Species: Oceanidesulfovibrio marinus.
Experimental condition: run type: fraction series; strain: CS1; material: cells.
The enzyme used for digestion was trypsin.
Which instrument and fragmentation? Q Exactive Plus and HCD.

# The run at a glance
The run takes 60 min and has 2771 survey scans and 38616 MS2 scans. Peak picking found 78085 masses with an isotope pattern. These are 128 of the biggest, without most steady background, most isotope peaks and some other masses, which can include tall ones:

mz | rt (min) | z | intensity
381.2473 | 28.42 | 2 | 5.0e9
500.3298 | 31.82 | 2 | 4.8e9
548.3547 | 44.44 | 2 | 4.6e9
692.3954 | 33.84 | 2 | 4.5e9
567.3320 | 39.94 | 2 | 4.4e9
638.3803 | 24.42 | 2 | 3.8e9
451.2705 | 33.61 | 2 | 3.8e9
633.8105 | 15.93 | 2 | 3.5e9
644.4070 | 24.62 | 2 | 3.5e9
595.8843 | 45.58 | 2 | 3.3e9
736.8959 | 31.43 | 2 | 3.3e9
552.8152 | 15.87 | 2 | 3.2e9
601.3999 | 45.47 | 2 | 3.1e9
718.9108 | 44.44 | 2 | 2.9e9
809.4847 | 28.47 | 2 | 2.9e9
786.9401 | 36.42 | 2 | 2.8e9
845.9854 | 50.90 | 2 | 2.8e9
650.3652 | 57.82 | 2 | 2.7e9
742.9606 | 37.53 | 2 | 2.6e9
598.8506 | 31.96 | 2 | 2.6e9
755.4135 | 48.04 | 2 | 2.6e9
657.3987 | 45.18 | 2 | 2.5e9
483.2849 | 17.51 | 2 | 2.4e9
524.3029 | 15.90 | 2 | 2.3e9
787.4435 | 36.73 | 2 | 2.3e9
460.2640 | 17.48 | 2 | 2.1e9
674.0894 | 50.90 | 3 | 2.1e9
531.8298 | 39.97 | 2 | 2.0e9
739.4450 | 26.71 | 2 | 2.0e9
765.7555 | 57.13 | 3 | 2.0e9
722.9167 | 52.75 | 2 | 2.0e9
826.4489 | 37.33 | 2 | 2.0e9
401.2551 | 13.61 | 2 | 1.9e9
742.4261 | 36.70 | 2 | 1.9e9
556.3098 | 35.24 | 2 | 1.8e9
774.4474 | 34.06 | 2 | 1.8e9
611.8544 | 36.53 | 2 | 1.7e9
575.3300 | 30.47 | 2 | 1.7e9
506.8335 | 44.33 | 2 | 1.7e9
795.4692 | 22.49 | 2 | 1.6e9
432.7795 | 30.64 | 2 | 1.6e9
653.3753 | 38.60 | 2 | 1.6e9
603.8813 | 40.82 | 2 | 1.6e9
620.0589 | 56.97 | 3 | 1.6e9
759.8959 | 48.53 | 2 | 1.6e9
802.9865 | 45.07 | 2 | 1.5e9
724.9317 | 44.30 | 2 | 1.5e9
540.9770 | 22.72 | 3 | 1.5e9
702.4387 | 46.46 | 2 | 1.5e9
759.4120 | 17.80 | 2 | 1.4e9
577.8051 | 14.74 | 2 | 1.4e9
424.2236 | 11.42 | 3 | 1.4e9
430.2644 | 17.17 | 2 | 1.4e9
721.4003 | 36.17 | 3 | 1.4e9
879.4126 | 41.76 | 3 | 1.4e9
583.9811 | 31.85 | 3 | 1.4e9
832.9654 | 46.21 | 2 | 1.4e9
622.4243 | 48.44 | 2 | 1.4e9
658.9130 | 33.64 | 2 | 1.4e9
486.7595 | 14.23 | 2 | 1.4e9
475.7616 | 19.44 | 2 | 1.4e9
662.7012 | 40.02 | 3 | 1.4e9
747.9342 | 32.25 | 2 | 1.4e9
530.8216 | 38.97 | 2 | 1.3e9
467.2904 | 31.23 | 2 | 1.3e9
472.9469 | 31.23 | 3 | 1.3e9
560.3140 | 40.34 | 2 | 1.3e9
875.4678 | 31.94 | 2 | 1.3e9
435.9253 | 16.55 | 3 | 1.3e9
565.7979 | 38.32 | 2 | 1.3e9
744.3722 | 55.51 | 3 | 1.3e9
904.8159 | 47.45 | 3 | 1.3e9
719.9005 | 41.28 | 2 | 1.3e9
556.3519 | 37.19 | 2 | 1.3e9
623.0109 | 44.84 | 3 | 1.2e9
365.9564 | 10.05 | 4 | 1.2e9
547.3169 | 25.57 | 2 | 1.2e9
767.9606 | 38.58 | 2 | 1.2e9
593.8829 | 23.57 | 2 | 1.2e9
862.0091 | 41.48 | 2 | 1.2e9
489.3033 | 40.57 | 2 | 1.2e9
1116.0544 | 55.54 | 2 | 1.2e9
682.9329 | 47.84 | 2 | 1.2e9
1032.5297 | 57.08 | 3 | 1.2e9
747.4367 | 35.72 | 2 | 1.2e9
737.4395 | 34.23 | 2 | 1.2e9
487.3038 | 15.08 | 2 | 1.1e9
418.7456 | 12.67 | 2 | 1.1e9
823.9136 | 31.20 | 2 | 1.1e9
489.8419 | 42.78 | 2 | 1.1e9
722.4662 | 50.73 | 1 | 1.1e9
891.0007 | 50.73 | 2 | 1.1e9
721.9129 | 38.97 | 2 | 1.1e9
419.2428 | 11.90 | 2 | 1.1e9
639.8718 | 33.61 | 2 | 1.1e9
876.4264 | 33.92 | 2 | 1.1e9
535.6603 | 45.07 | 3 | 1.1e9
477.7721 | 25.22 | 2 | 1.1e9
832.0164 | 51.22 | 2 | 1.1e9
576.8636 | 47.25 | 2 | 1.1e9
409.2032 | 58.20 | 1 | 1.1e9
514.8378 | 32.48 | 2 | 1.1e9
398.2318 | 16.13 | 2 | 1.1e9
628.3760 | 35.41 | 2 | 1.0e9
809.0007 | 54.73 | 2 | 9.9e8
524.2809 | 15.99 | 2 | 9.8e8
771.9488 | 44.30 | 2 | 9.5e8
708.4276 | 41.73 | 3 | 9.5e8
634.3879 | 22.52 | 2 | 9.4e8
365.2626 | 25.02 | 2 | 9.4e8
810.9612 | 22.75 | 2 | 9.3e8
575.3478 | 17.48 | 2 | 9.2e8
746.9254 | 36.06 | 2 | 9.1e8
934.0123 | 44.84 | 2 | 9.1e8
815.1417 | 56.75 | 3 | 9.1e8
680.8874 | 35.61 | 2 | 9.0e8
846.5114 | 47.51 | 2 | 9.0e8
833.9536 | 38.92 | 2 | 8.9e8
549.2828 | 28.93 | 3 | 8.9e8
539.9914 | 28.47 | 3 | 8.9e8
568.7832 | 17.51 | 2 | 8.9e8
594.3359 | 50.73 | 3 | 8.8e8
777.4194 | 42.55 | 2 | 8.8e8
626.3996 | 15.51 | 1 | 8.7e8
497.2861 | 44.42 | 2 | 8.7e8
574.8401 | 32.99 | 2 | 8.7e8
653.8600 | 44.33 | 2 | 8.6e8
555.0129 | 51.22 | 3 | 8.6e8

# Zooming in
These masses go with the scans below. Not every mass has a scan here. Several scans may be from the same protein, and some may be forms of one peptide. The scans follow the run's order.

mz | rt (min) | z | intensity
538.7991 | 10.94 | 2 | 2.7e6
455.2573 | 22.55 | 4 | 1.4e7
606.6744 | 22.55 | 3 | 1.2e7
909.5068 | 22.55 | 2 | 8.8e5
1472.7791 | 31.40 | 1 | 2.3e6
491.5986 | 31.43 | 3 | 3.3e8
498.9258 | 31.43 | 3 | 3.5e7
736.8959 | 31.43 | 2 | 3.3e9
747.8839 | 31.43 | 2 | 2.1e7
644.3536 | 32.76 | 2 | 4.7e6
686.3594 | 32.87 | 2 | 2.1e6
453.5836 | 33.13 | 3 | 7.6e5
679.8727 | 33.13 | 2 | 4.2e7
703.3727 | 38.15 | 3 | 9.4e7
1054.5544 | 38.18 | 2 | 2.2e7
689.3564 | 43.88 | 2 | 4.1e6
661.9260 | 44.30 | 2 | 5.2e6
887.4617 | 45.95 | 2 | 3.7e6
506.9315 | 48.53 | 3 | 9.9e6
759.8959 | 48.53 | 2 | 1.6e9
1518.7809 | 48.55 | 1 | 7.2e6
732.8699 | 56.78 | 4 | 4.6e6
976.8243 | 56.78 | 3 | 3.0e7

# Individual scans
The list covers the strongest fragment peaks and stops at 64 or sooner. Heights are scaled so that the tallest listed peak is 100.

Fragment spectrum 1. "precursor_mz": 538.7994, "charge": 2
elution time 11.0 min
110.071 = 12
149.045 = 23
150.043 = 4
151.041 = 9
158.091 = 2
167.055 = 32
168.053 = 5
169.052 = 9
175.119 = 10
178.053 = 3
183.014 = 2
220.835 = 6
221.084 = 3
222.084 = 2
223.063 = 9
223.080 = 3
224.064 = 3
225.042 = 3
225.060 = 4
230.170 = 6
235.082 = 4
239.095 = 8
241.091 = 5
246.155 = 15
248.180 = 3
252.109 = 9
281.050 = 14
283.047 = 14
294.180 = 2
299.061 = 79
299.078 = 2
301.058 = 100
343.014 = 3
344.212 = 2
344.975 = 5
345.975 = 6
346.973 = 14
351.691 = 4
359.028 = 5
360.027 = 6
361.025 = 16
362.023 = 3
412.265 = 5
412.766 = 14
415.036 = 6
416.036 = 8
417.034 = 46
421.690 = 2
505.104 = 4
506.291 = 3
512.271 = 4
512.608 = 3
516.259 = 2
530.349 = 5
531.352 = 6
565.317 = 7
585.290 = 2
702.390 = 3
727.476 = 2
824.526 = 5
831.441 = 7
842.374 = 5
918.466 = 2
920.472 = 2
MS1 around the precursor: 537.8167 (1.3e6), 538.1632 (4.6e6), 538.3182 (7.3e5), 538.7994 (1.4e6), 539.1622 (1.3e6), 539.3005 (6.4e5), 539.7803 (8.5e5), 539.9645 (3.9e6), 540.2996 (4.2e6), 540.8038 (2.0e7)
Peak assignments: 175.119 = y1, 246.155 = y2, 344.212 = b1, 702.390 = b5, 831.441 = b6, 158.091 = y1-NH3, 230.170 = whole tag
Leading candidate: [TMT6plex]-NSLSAEAR (90%)
From: Glutamine synthetase (DQK91_03950, A0A6P1ZJN8)

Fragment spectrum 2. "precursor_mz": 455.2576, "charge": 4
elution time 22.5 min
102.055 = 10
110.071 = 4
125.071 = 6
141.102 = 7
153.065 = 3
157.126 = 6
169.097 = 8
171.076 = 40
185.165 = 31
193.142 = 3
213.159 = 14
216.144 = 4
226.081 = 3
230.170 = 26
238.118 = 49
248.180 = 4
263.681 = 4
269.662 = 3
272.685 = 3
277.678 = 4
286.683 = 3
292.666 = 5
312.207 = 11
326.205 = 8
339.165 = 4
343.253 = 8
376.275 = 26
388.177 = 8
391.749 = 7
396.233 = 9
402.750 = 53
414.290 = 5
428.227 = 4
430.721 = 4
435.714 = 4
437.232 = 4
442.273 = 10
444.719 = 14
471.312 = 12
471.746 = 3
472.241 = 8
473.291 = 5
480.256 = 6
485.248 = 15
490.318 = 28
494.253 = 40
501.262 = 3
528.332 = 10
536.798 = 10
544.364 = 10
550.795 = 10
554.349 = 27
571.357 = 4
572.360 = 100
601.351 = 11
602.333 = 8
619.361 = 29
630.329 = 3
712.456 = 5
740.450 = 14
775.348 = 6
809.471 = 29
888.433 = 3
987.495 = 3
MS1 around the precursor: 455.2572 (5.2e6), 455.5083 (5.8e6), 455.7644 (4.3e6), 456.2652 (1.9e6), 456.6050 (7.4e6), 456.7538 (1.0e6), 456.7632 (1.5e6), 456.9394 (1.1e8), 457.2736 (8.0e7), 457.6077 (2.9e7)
Peak assignments: 376.275 = y1, 490.318 = y2, 619.361 = y3, 213.159 = b2, 437.232 = b8^2, 987.495 = b9, 494.253 = b9^2, 550.795 = b10^2, 601.351 = y3-H2O, 602.333 = y3-NH3, 428.227 = b8-H2O^2, 485.248 = b9-H2O^2, 185.165 = a2, 102.055 = immonium E, 110.071 = immonium H, 230.170 = whole tag
Leading candidate: VLGDHLHTNLVENK[TMT6plex] (99%)
From: Glutamine synthetase (DQK91_03950, A0A6P1ZJN8)

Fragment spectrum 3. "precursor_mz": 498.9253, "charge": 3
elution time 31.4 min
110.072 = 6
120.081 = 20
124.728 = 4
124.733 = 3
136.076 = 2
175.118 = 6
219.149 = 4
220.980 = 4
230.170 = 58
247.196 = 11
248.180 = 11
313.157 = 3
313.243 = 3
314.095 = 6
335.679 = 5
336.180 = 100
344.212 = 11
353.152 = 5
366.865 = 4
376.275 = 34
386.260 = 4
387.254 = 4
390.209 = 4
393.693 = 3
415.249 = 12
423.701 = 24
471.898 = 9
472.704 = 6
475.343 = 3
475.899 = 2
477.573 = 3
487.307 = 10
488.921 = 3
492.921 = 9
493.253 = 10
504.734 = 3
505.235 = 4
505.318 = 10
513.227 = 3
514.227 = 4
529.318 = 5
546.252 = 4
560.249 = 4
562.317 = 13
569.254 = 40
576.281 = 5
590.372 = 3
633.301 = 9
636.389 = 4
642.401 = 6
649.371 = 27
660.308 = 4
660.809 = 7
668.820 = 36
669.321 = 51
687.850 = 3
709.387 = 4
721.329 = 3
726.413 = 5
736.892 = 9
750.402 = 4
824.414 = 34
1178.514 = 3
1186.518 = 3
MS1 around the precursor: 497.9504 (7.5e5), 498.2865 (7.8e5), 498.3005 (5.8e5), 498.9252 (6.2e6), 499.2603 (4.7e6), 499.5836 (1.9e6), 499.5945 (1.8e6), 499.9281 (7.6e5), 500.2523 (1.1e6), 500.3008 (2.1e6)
Peak assignments: 376.275 = y1, 505.318 = y2, 649.371 = y4, 393.693 = y5^2, 576.281 = y8^2, 344.212 = b1, 415.249 = b2, 562.317 = b3, 709.387 = b4, 487.307 = y2-H2O, 387.254 = a2, 492.921 = prec-H2O^3, 493.253 = prec-NH3^3, 120.081 = immonium F, 230.170 = whole tag
Leading candidate: [TMT6plex]-NAFFDGSEK[TMT6plex] + a sodium ion in place of a proton (+21.982 Da) (site open) (90%)
From: Glutamine synthetase (DQK91_03950, A0A6P1ZJN8)

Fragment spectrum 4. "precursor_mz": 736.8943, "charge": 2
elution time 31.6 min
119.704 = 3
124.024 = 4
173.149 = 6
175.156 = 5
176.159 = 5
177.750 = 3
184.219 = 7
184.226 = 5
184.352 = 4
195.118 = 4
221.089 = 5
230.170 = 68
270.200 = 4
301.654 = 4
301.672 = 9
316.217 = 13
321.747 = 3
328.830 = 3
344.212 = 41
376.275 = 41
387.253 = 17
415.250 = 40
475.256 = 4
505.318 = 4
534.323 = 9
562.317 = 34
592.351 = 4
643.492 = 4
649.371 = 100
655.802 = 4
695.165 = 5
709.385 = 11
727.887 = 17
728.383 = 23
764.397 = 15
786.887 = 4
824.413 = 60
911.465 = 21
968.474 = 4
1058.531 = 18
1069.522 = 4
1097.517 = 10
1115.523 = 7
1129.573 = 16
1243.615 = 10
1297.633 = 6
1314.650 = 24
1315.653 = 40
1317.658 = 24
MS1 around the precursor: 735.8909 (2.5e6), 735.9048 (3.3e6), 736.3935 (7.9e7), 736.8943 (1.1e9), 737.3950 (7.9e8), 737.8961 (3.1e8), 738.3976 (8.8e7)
Relative to scan 3, this peptide measures about 21.98 Da lighter. Shared peaks include scan 3's b1, b2, b3, b4, y1, y2 and y4.
Peak assignments: 376.275 = y1, 505.318 = y2, 592.351 = y3, 649.371 = y4, 764.397 = y5, 911.465 = y6, 1058.531 = y7, 1129.573 = y8, 344.212 = b1, 415.250 = b2, 562.317 = b3, 709.385 = b4, 824.413 = b5, 968.474 = b7, 1097.517 = b8, 316.217 = a1, 387.253 = a2, 534.323 = a3, 727.887 = prec-H2O^2, 728.383 = prec-NH3^2, 230.170 = whole tag
Leading candidate: [TMT6plex]-NAFFDGSEK[TMT6plex] (99%)
From: Glutamine synthetase (DQK91_03950, A0A6P1ZJN8)

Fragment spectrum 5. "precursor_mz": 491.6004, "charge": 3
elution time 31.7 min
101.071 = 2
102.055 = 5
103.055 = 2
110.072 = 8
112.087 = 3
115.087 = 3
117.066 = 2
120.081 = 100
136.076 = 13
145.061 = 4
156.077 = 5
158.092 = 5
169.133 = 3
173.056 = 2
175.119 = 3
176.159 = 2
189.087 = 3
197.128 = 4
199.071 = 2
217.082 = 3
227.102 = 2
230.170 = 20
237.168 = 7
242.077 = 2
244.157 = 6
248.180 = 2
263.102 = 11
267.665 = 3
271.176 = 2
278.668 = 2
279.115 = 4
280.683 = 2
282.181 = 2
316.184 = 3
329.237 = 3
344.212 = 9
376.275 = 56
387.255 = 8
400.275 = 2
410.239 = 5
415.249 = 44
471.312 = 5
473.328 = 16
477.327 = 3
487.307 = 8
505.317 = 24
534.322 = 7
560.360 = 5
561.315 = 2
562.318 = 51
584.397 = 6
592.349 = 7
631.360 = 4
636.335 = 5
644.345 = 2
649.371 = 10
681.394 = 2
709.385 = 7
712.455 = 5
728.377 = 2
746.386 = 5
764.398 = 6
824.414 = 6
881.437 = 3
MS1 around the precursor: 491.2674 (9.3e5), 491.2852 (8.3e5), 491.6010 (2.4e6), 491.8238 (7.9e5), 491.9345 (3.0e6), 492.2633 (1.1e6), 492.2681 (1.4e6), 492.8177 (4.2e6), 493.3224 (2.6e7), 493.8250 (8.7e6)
The same neutral mass as scan 4, at another charge and at about the same time. Recurring here: that scan's b3, b4, b5, y1, y2, y3, y4 and y5.
Peak assignments: 376.275 = y1, 505.317 = y2, 592.349 = y3, 649.371 = y4, 764.398 = y5, 344.212 = b1, 415.249 = b2, 562.318 = b3, 709.385 = b4, 824.414 = b5, 881.437 = b6, 487.307 = y2-H2O, 244.157 = y2-H2O^2, 631.360 = y4-H2O, 316.184 = y4-H2O^2, 746.386 = y5-H2O, 387.255 = a2, 534.322 = a3, 681.394 = a4, 117.066 = internal GS-CO, 145.061 = internal GS, 173.056 = internal DG, 189.087 = internal SE-CO, 199.071 = internal SE-H2O, 217.082 = internal SE, 263.102 = internal FD, 102.055 = immonium E, 120.081 = immonium F, 230.170 = whole tag
Leading candidate: [TMT6plex]-NAFFDGSEK[TMT6plex] (99%)
From: Glutamine synthetase (DQK91_03950, A0A6P1ZJN8)

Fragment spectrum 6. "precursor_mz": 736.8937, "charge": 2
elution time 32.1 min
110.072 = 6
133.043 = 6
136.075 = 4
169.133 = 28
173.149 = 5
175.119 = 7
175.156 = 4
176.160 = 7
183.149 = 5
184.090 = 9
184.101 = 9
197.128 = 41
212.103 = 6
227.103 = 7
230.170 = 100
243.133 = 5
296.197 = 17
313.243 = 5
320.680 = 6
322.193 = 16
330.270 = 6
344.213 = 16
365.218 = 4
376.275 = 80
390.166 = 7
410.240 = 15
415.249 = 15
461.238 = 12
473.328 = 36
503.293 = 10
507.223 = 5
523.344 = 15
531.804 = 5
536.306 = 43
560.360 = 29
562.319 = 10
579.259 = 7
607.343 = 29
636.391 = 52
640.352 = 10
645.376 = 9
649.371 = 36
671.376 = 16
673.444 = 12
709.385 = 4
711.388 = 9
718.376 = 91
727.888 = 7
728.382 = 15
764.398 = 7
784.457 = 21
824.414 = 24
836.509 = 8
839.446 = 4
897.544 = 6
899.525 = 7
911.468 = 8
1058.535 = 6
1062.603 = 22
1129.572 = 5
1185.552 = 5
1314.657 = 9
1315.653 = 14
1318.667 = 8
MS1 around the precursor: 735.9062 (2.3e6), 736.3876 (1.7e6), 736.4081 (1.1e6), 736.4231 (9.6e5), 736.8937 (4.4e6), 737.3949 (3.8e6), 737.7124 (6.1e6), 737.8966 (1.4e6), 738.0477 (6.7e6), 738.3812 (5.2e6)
Same precursor as scan 4. The peaks in common include that scan's b4, b5, y1, y4, y5, y6, y7 and y8.
Peak assignments: 376.275 = y1, 649.371 = y4, 764.398 = y5, 911.468 = y6, 1058.535 = y7, 1129.572 = y8, 344.213 = b1, 415.249 = b2, 562.319 = b3, 709.385 = b4, 824.414 = b5, 727.888 = prec-H2O^2, 728.382 = prec-NH3^2, 230.170 = whole tag
Leading candidate: [TMT6plex]-NAFFDGSEK[TMT6plex] (99%)
From: Glutamine synthetase (DQK91_03950, A0A6P1ZJN8)

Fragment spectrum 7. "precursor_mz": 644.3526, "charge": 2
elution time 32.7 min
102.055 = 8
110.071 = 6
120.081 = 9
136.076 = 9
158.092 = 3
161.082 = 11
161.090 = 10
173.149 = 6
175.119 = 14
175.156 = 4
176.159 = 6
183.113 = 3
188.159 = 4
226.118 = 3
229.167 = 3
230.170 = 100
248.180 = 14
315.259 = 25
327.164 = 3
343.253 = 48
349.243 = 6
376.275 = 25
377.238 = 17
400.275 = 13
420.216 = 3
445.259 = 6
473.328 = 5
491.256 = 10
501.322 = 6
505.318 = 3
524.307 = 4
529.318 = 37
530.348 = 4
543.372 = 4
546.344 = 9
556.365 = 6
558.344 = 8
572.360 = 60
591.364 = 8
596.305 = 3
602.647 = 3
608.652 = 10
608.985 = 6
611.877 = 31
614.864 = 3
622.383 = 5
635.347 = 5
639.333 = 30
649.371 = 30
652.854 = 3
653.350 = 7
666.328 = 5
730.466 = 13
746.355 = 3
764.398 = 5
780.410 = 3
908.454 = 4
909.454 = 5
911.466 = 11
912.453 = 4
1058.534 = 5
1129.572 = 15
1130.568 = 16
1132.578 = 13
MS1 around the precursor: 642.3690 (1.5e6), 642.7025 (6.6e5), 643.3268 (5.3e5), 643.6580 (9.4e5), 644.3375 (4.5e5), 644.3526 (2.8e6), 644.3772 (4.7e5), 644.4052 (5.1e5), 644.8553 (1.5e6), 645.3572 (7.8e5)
Relative to scan 6, the neutral mass is about 185.08 Da lighter. Shared peaks include scan 6's y1, y4, y5 and y6. Moved by the same mass: scan 6's b3 to 377.238 (b1 here), b4 to 524.307 (b2 here), b5 to 639.333 (b3 here).
Peak assignments: 376.275 = y1, 505.318 = y2, 649.371 = y4, 764.398 = y5, 911.466 = y6, 377.238 = b1, 524.307 = b2, 639.333 = b3, 349.243 = a1, 635.347 = prec-H2O^2, 102.055 = immonium E, 120.081 = immonium F, 230.170 = whole tag
Leading candidate: [TMT6plex]-FFDGSEK[TMT6plex] (98%)
From: Glutamine synthetase (DQK91_03950, A0A6P1ZJN8)

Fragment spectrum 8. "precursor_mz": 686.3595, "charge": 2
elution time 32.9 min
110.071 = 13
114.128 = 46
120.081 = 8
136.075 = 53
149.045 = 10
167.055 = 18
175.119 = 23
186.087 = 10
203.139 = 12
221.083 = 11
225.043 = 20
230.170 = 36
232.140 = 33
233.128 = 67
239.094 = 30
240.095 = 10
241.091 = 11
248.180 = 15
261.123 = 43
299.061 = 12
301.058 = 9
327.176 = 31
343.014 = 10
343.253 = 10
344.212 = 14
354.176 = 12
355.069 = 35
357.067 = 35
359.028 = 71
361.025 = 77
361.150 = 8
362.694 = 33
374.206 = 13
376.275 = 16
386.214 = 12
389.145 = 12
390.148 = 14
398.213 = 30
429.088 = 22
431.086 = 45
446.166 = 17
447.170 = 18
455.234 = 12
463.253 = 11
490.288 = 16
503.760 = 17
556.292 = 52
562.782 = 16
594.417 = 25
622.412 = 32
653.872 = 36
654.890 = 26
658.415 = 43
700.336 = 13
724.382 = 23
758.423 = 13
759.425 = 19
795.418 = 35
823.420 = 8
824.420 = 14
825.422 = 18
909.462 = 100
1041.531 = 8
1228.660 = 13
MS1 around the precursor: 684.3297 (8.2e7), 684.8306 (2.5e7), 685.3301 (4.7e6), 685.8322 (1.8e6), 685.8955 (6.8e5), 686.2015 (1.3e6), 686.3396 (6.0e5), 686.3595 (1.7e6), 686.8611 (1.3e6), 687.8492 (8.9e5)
Peak assignments: 203.139 = y2, 463.253 = y4, 344.212 = b1, 556.292 = b3, 724.382 = b5, 795.418 = b6, 909.462 = b7, 136.075 = immonium Y, 230.170 = whole tag
Leading candidate: [TMT6plex]-NPDPAANPYLA (99%)
From: Glutamine synthetase (DQK91_03950, A0A6P1ZJN8)

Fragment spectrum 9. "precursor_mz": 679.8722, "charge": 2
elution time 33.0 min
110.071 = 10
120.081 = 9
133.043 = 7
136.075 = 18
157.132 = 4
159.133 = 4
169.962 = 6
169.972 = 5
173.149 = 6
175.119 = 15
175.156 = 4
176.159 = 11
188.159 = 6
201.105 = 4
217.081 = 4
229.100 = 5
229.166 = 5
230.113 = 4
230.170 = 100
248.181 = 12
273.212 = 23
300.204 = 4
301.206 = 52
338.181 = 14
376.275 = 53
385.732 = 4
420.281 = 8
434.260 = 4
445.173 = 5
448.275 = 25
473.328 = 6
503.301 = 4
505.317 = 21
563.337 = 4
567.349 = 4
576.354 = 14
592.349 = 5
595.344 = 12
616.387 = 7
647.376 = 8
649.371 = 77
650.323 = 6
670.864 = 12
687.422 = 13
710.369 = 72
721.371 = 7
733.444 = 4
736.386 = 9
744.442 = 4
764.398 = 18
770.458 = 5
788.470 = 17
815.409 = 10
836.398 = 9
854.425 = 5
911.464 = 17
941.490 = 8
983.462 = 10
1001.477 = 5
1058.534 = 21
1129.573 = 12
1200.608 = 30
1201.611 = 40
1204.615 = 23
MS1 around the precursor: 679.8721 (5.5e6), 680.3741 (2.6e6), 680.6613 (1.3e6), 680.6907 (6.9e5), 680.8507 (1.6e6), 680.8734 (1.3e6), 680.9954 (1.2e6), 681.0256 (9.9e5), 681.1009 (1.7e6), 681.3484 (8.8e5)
Compared with scan 7, this peptide measures about 71.04 Da heavier. Recurring here: that scan's y1, y2, y4, y5 and y6. Moved by the same mass: that scan's b1 to 448.275 (b2 here), b2 to 595.344 (b3 here), b3 to 710.369 (b4 here).
Peak assignments: 376.275 = y1, 505.317 = y2, 592.349 = y3, 649.371 = y4, 764.398 = y5, 911.464 = y6, 1058.534 = y7, 301.206 = b1, 448.275 = b2, 595.344 = b3, 710.369 = b4, 854.425 = b6, 983.462 = b7, 273.212 = a1, 420.281 = a2, 567.349 = a3, 670.864 = prec-H2O^2, 217.081 = internal SE, 120.081 = immonium F, 230.170 = whole tag
Leading candidate: [TMT6plex]-AFFDGSEK[TMT6plex] (99%)
From: Glutamine synthetase (DQK91_03950, A0A6P1ZJN8)

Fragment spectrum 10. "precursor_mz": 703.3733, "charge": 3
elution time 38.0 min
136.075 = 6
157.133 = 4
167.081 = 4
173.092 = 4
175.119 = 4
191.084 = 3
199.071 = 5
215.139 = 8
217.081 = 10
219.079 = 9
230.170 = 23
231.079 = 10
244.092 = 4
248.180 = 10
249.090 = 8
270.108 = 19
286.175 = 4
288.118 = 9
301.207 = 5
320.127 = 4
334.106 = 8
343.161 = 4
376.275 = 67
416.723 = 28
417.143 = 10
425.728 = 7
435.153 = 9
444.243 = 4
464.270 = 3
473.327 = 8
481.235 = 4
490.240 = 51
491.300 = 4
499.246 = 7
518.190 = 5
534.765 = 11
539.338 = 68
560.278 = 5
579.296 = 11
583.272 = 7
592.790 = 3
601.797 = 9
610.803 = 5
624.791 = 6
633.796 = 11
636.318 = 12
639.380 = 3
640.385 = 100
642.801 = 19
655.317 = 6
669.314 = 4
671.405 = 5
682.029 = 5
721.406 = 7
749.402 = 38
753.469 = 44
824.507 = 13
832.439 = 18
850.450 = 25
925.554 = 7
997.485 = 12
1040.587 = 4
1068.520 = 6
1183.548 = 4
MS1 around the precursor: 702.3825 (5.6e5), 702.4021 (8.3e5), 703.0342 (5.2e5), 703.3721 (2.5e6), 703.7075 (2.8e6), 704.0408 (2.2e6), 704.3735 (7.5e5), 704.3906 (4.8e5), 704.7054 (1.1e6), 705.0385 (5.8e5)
Peak assignments: 376.275 = y1, 539.338 = y2, 640.385 = y3, 753.469 = y4, 824.507 = y5, 925.554 = y6, 1040.587 = y7, 464.270 = b2, 579.296 = b3, 636.318 = b4, 749.402 = b5, 850.450 = b6, 997.485 = b7, 1068.520 = b8, 1183.548 = b9, 832.439 = b6-H2O, 721.406 = a5, 173.092 = internal TA, 191.084 = internal M[Oxidation]A-CO, 199.071 = internal DT-H2O, 215.139 = internal LT, 217.081 = internal DT, 219.079 = internal M[Oxidation]A, 231.079 = internal TM[Oxidation]-H2O, 244.092 = internal ADG, 249.090 = internal TM[Oxidation], 270.108 = internal ADT-H2O, 286.175 = internal TAI, 288.118 = internal ADT, 320.127 = internal TM[Oxidation]A, 334.106 = internal M[Oxidation]AD, 435.153 = internal TM[Oxidation]AD, 136.075 = immonium Y, 230.170 = whole tag
Leading candidate: [TMT6plex]-YADGLTM[Oxidation]ADTAITYK[TMT6plex] (99%)
From: Glutamine synthetase (DQK91_03950, A0A6P1ZJN8)

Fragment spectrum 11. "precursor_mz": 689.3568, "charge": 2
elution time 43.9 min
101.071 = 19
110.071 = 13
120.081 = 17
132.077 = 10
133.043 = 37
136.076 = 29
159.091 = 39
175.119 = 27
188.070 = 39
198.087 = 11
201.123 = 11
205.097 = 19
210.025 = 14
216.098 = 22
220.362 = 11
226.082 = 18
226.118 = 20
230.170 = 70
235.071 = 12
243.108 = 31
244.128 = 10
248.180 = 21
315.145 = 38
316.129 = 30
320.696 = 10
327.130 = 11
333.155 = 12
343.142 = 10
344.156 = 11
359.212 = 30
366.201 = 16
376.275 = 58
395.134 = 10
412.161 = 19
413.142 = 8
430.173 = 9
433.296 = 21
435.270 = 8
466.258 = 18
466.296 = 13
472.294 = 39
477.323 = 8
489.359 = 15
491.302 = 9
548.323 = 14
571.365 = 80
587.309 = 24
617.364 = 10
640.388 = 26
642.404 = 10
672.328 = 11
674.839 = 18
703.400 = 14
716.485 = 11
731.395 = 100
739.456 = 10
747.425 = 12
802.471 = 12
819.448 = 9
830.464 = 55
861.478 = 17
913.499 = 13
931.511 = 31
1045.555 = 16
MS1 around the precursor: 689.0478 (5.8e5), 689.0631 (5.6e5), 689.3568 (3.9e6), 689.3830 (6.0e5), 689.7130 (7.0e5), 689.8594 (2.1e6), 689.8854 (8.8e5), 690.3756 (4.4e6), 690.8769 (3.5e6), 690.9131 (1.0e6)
Peak assignments: 205.097 = y1, 333.155 = y2, 359.212 = b1, 472.294 = b2, 571.365 = b3, 731.395 = b4, 830.464 = b5, 931.511 = b6, 1045.555 = b7, 315.145 = y2-H2O, 316.129 = y2-NH3, 430.173 = y3-NH3, 913.499 = b6-H2O, 703.400 = a4, 802.471 = a5, 344.156 = internal TNQ, 101.071 = immonium Q, 133.043 = immonium C(cam), 159.091 = immonium W, 230.170 = whole tag
Leading candidate: [TMT6plex]-EIVC[Carbamidomethyl]VTNQW (99%)
From: Glutamine synthetase (DQK91_03950, A0A6P1ZJN8)

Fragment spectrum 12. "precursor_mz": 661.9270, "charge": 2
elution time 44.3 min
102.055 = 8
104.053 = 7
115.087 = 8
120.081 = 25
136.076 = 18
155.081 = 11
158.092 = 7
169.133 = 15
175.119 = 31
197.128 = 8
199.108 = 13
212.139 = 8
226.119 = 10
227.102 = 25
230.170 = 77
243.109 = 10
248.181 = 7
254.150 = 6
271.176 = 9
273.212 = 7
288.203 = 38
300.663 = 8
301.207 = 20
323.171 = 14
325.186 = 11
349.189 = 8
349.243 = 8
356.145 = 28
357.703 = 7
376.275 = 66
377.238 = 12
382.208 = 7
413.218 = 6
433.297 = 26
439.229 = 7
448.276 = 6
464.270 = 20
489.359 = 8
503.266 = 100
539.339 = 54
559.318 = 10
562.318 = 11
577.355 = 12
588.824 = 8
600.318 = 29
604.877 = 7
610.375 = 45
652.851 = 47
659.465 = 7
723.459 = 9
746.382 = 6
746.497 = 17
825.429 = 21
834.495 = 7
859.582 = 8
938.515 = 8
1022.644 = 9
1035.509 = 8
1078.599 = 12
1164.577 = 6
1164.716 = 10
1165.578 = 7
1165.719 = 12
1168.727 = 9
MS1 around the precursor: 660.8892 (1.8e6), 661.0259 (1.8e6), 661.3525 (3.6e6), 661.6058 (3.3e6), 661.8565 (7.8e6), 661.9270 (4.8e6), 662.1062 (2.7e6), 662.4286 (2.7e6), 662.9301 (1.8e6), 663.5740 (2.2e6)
Peak assignments: 376.275 = y1, 489.359 = y2, 659.465 = y4, 746.497 = y5, 859.582 = y6, 1022.644 = y7, 301.207 = b1, 464.270 = b2, 577.355 = b3, 834.495 = b6, 273.212 = a1, 136.076 = immonium Y, 230.170 = whole tag
Leading candidate: [TMT6plex]-AYISGLLK[TMT6plex] (99%)
From: Glutamine synthetase (DQK91_03950, A0A6P1ZJN8)
Another precursor seems to contribute: [TMT6plex]-SADPPQIGPVQNMPEEIAYK[TMT6plex] (4+, m/z 661.35): 503.266 = b3, 539.339 = y2, 600.318 = b4, 610.375 = y3, 723.459 = y4, 825.429 = b6, 938.515 = b7, 1078.599 = y7

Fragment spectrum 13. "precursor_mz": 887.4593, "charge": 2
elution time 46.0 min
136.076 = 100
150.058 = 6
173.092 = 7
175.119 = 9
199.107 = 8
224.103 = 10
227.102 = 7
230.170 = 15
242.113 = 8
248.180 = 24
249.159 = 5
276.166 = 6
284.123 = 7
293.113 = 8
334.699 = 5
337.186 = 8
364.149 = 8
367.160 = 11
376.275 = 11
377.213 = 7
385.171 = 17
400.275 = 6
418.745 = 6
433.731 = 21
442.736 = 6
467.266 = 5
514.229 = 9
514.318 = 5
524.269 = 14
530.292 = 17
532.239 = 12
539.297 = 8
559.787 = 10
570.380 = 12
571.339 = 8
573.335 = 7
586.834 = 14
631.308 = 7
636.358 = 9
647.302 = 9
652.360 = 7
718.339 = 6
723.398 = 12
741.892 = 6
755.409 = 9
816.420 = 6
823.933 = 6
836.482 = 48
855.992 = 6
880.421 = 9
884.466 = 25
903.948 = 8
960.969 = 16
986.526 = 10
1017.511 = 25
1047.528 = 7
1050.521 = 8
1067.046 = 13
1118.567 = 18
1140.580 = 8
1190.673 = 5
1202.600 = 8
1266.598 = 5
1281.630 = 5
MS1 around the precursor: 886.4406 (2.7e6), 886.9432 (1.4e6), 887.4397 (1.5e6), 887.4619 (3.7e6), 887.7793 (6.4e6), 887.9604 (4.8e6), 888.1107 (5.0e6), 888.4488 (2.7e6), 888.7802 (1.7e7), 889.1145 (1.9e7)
Peak assignments: 150.058 = y1, 652.360 = b4, 723.398 = b5, 836.482 = b6, 467.266 = b7^2, 539.297 = b9^2, 1190.673 = b10, 741.892 = b12^2, 530.292 = b9-H2O^2, 586.834 = b10-H2O^2, 224.103 = internal PGS-H2O, 242.113 = internal PGS, 364.149 = internal YEA, 647.302 = internal PGSLYE, 136.076 = immonium Y, 230.170 = whole tag
Leading candidate: [TMT6plex]-HGIDALPGSLYEAAM (99%)
From: Glutamine synthetase (DQK91_03950, A0A6P1ZJN8)

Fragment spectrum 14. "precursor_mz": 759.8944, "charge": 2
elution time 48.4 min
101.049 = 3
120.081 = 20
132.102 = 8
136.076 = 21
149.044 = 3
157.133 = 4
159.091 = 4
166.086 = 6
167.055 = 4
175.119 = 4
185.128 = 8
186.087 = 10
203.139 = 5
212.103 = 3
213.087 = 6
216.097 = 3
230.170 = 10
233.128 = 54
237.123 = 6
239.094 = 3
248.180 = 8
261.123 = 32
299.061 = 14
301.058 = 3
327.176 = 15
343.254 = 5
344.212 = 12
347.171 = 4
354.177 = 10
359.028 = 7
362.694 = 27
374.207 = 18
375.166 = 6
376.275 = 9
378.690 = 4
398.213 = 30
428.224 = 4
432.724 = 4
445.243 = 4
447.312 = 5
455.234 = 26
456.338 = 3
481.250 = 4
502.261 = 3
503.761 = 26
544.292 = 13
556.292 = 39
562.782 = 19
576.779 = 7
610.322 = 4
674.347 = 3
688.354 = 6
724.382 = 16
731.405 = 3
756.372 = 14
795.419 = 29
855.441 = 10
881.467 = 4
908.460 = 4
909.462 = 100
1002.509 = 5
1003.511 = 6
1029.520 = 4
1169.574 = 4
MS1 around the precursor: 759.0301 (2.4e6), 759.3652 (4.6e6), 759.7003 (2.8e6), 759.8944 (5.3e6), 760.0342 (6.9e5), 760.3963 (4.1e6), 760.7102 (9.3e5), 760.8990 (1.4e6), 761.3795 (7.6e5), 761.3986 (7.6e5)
Against scan 8, this peptide measures about 147.07 Da heavier. Shared peaks include scan 8's b1, b3, b5, b6 and b7. Moved by the same mass: that scan's y4 to 610.322 (y5 here).
Peak assignments: 166.086 = y1, 237.123 = y2, 610.322 = y5, 344.212 = b1, 556.292 = b3, 724.382 = b5, 795.419 = b6, 909.462 = b7, 1169.574 = b9, 881.467 = a7, 354.177 = internal PAAN, 374.207 = internal PYL, 375.166 = internal NPY, 445.243 = internal PYLA, 120.081 = immonium F, 136.076 = immonium Y, 230.170 = whole tag
Leading candidate: [TMT6plex]-NPDPAANPYLAF (99%)
From: Glutamine synthetase (DQK91_03950, A0A6P1ZJN8)

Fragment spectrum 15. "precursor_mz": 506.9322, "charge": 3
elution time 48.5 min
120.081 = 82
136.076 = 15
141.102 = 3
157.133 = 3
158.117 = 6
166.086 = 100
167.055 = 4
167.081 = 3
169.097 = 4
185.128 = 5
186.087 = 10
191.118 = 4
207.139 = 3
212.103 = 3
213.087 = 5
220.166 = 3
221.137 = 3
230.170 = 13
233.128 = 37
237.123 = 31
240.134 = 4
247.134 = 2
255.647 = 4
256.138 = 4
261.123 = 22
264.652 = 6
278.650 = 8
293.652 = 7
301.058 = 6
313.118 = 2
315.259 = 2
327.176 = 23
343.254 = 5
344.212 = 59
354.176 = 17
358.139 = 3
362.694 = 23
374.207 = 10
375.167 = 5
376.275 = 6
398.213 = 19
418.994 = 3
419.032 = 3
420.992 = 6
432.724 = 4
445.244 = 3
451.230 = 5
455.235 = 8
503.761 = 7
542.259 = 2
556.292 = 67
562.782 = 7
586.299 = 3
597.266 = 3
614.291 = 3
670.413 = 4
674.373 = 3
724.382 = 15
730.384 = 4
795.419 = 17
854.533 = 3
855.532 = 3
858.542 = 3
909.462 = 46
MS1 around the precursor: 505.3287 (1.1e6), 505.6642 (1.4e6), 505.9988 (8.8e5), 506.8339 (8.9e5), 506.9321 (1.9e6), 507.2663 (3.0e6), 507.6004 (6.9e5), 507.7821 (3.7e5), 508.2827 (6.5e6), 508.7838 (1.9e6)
Same neutral mass as scan 14, at another charge and at about the same time. Recurring here: scan 14's b1, b3, b5, b6, b7, y1 and y2.
Peak assignments: 166.086 = y1, 237.123 = y2, 344.212 = b1, 556.292 = b3, 724.382 = b5, 795.419 = b6, 909.462 = b7, 141.102 = internal PA-CO, 157.133 = internal LA-CO, 169.097 = internal PA, 185.128 = internal LA, 186.087 = internal AN, 212.103 = internal NP, 213.087 = internal PD, 233.128 = internal PY-CO, 240.134 = internal PAA, 261.123 = internal PY, 354.176 = internal PAAN, 374.207 = internal PYL, 375.167 = internal NPY, 445.244 = internal PYLA, 451.230 = internal PAANP, 614.291 = internal PAANPY, 120.081 = immonium F, 136.076 = immonium Y, 230.170 = whole tag
Leading candidate: [TMT6plex]-NPDPAANPYLAF (99%)
From: Glutamine synthetase (DQK91_03950, A0A6P1ZJN8)

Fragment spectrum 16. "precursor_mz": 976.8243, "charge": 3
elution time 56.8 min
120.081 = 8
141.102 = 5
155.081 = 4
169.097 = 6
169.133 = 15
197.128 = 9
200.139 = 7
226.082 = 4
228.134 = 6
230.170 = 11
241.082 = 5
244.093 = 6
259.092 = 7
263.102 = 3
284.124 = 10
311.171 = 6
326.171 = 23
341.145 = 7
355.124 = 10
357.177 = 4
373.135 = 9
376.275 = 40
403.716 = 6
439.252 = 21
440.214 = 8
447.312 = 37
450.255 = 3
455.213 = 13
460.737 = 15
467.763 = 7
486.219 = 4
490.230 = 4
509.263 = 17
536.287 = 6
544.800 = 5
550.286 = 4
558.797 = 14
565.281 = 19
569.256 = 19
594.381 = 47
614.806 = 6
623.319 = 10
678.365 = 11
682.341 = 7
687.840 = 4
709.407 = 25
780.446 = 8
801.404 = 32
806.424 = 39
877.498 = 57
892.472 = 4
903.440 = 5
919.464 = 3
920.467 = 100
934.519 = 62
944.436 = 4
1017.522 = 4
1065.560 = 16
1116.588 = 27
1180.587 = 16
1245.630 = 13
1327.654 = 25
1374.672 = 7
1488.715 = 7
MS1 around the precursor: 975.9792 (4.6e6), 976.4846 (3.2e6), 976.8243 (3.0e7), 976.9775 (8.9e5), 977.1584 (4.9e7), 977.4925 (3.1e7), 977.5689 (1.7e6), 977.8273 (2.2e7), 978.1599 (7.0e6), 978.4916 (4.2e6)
Peak assignments: 376.275 = y1, 447.312 = y2, 594.381 = y3, 709.407 = y4, 780.446 = y5, 877.498 = y6, 439.252 = y6^2, 934.519 = y7, 467.763 = y7^2, 1065.560 = y8, 1180.587 = y9, 1327.654 = y10, 450.255 = b2, 565.281 = b3, 678.365 = b4, 806.424 = b5, 920.467 = b6, 1017.522 = b7, 1116.588 = b8, 1245.630 = b9, 1374.672 = b10, 1488.715 = b11, 903.440 = b6-NH3, 892.472 = a6, 141.102 = internal PA-CO, 155.081 = internal GP, 169.097 = internal PA, 169.133 = internal PV-CO, 197.128 = internal PV, 200.139 = internal NI-CO, 226.082 = internal EN-H2O, 228.134 = internal NI, 241.082 = internal EE-H2O, 244.093 = internal EN, 259.092 = internal EE, 263.102 = internal FD, 284.124 = internal PAD, 311.171 = internal NPV, 326.171 = internal PVE, 341.145 = internal GPAD, 355.124 = internal EEN-H2O, 357.177 = internal DLQ, 373.135 = internal EEN, 440.214 = internal NPVE, 455.213 = internal PVEE, 486.219 = internal EENI, 490.230 = internal NIFD, 569.256 = internal PVEEN, 682.341 = internal PVEENI, 120.081 = immonium F, 230.170 = whole tag
Leading candidate: [TMT6plex]-GYDLQNPVEENIFDMGPADFAK[TMT6plex] (99%)
From: Glutamine synthetase (DQK91_03950, A0A6P1ZJN8)

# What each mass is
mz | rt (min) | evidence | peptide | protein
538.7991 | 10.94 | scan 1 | [TMT6plex]-NSLSAEAR | Glutamine synthetase (A0A6P1ZJN8)
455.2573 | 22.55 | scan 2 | VLGDHLHTNLVENK[TMT6plex] | Glutamine synthetase (A0A6P1ZJN8)
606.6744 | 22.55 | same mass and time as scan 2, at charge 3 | VLGDHLHTNLVENK[TMT6plex] | Glutamine synthetase (A0A6P1ZJN8)
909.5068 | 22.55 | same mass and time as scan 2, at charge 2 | VLGDHLHTNLVENK[TMT6plex] | Glutamine synthetase (A0A6P1ZJN8)
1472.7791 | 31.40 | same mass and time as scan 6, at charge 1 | [TMT6plex]-NAFFDGSEK[TMT6plex] | Glutamine synthetase (A0A6P1ZJN8)
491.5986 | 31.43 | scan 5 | [TMT6plex]-NAFFDGSEK[TMT6plex] | Glutamine synthetase (A0A6P1ZJN8)
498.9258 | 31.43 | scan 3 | [TMT6plex]-NAFFDGSEK[TMT6plex] and a sodium ion in place of a proton (+21.982 Da), position not fixed by the fragments | Glutamine synthetase (A0A6P1ZJN8)
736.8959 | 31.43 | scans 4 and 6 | [TMT6plex]-NAFFDGSEK[TMT6plex] | Glutamine synthetase (A0A6P1ZJN8)
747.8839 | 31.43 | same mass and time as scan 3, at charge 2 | [TMT6plex]-NAFFDGSEK[TMT6plex] plus a sodium ion in place of a proton (+21.982 Da), site not determined | Glutamine synthetase (A0A6P1ZJN8)
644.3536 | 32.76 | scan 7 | [TMT6plex]-FFDGSEK[TMT6plex] | Glutamine synthetase (A0A6P1ZJN8)
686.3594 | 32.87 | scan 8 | [TMT6plex]-NPDPAANPYLA | Glutamine synthetase (A0A6P1ZJN8)
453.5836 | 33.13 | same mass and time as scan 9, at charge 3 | [TMT6plex]-AFFDGSEK[TMT6plex] | Glutamine synthetase (A0A6P1ZJN8)
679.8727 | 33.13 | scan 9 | [TMT6plex]-AFFDGSEK[TMT6plex] | Glutamine synthetase (A0A6P1ZJN8)
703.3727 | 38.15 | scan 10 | [TMT6plex]-YADGLTM[Oxidation]ADTAITYK[TMT6plex] | Glutamine synthetase (A0A6P1ZJN8)
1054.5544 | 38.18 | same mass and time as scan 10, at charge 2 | [TMT6plex]-YADGLTM[Oxidation]ADTAITYK[TMT6plex] | Glutamine synthetase (A0A6P1ZJN8)
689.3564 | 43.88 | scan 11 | [TMT6plex]-EIVC[Carbamidomethyl]VTNQW | Glutamine synthetase (A0A6P1ZJN8)
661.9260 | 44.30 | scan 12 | [TMT6plex]-AYISGLLK[TMT6plex] | Glutamine synthetase (A0A6P1ZJN8)
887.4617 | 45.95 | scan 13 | [TMT6plex]-HGIDALPGSLYEAAM | Glutamine synthetase (A0A6P1ZJN8)
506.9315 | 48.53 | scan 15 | [TMT6plex]-NPDPAANPYLAF | Glutamine synthetase (A0A6P1ZJN8)
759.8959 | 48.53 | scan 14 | [TMT6plex]-NPDPAANPYLAF | Glutamine synthetase (A0A6P1ZJN8)
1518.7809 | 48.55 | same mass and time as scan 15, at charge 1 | [TMT6plex]-NPDPAANPYLAF | Glutamine synthetase (A0A6P1ZJN8)
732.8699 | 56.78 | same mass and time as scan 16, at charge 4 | [TMT6plex]-GYDLQNPVEENIFDMGPADFAK[TMT6plex] | Glutamine synthetase (A0A6P1ZJN8)
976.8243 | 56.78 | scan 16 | [TMT6plex]-GYDLQNPVEENIFDMGPADFAK[TMT6plex] | Glutamine synthetase (A0A6P1ZJN8)

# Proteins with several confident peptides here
- Scans 1, 2, 3, 4, 5, 6, 7, 8, 9, 10, 11, 12, 13, 14, 15 and 16: 12 peptides of Glutamine synthetase (DQK91_03950, A0A6P1ZJN8). These scans cover residues 202-216, 257-281, 285-293, 340-351, 365-401 and 412-425 of its 448 residues.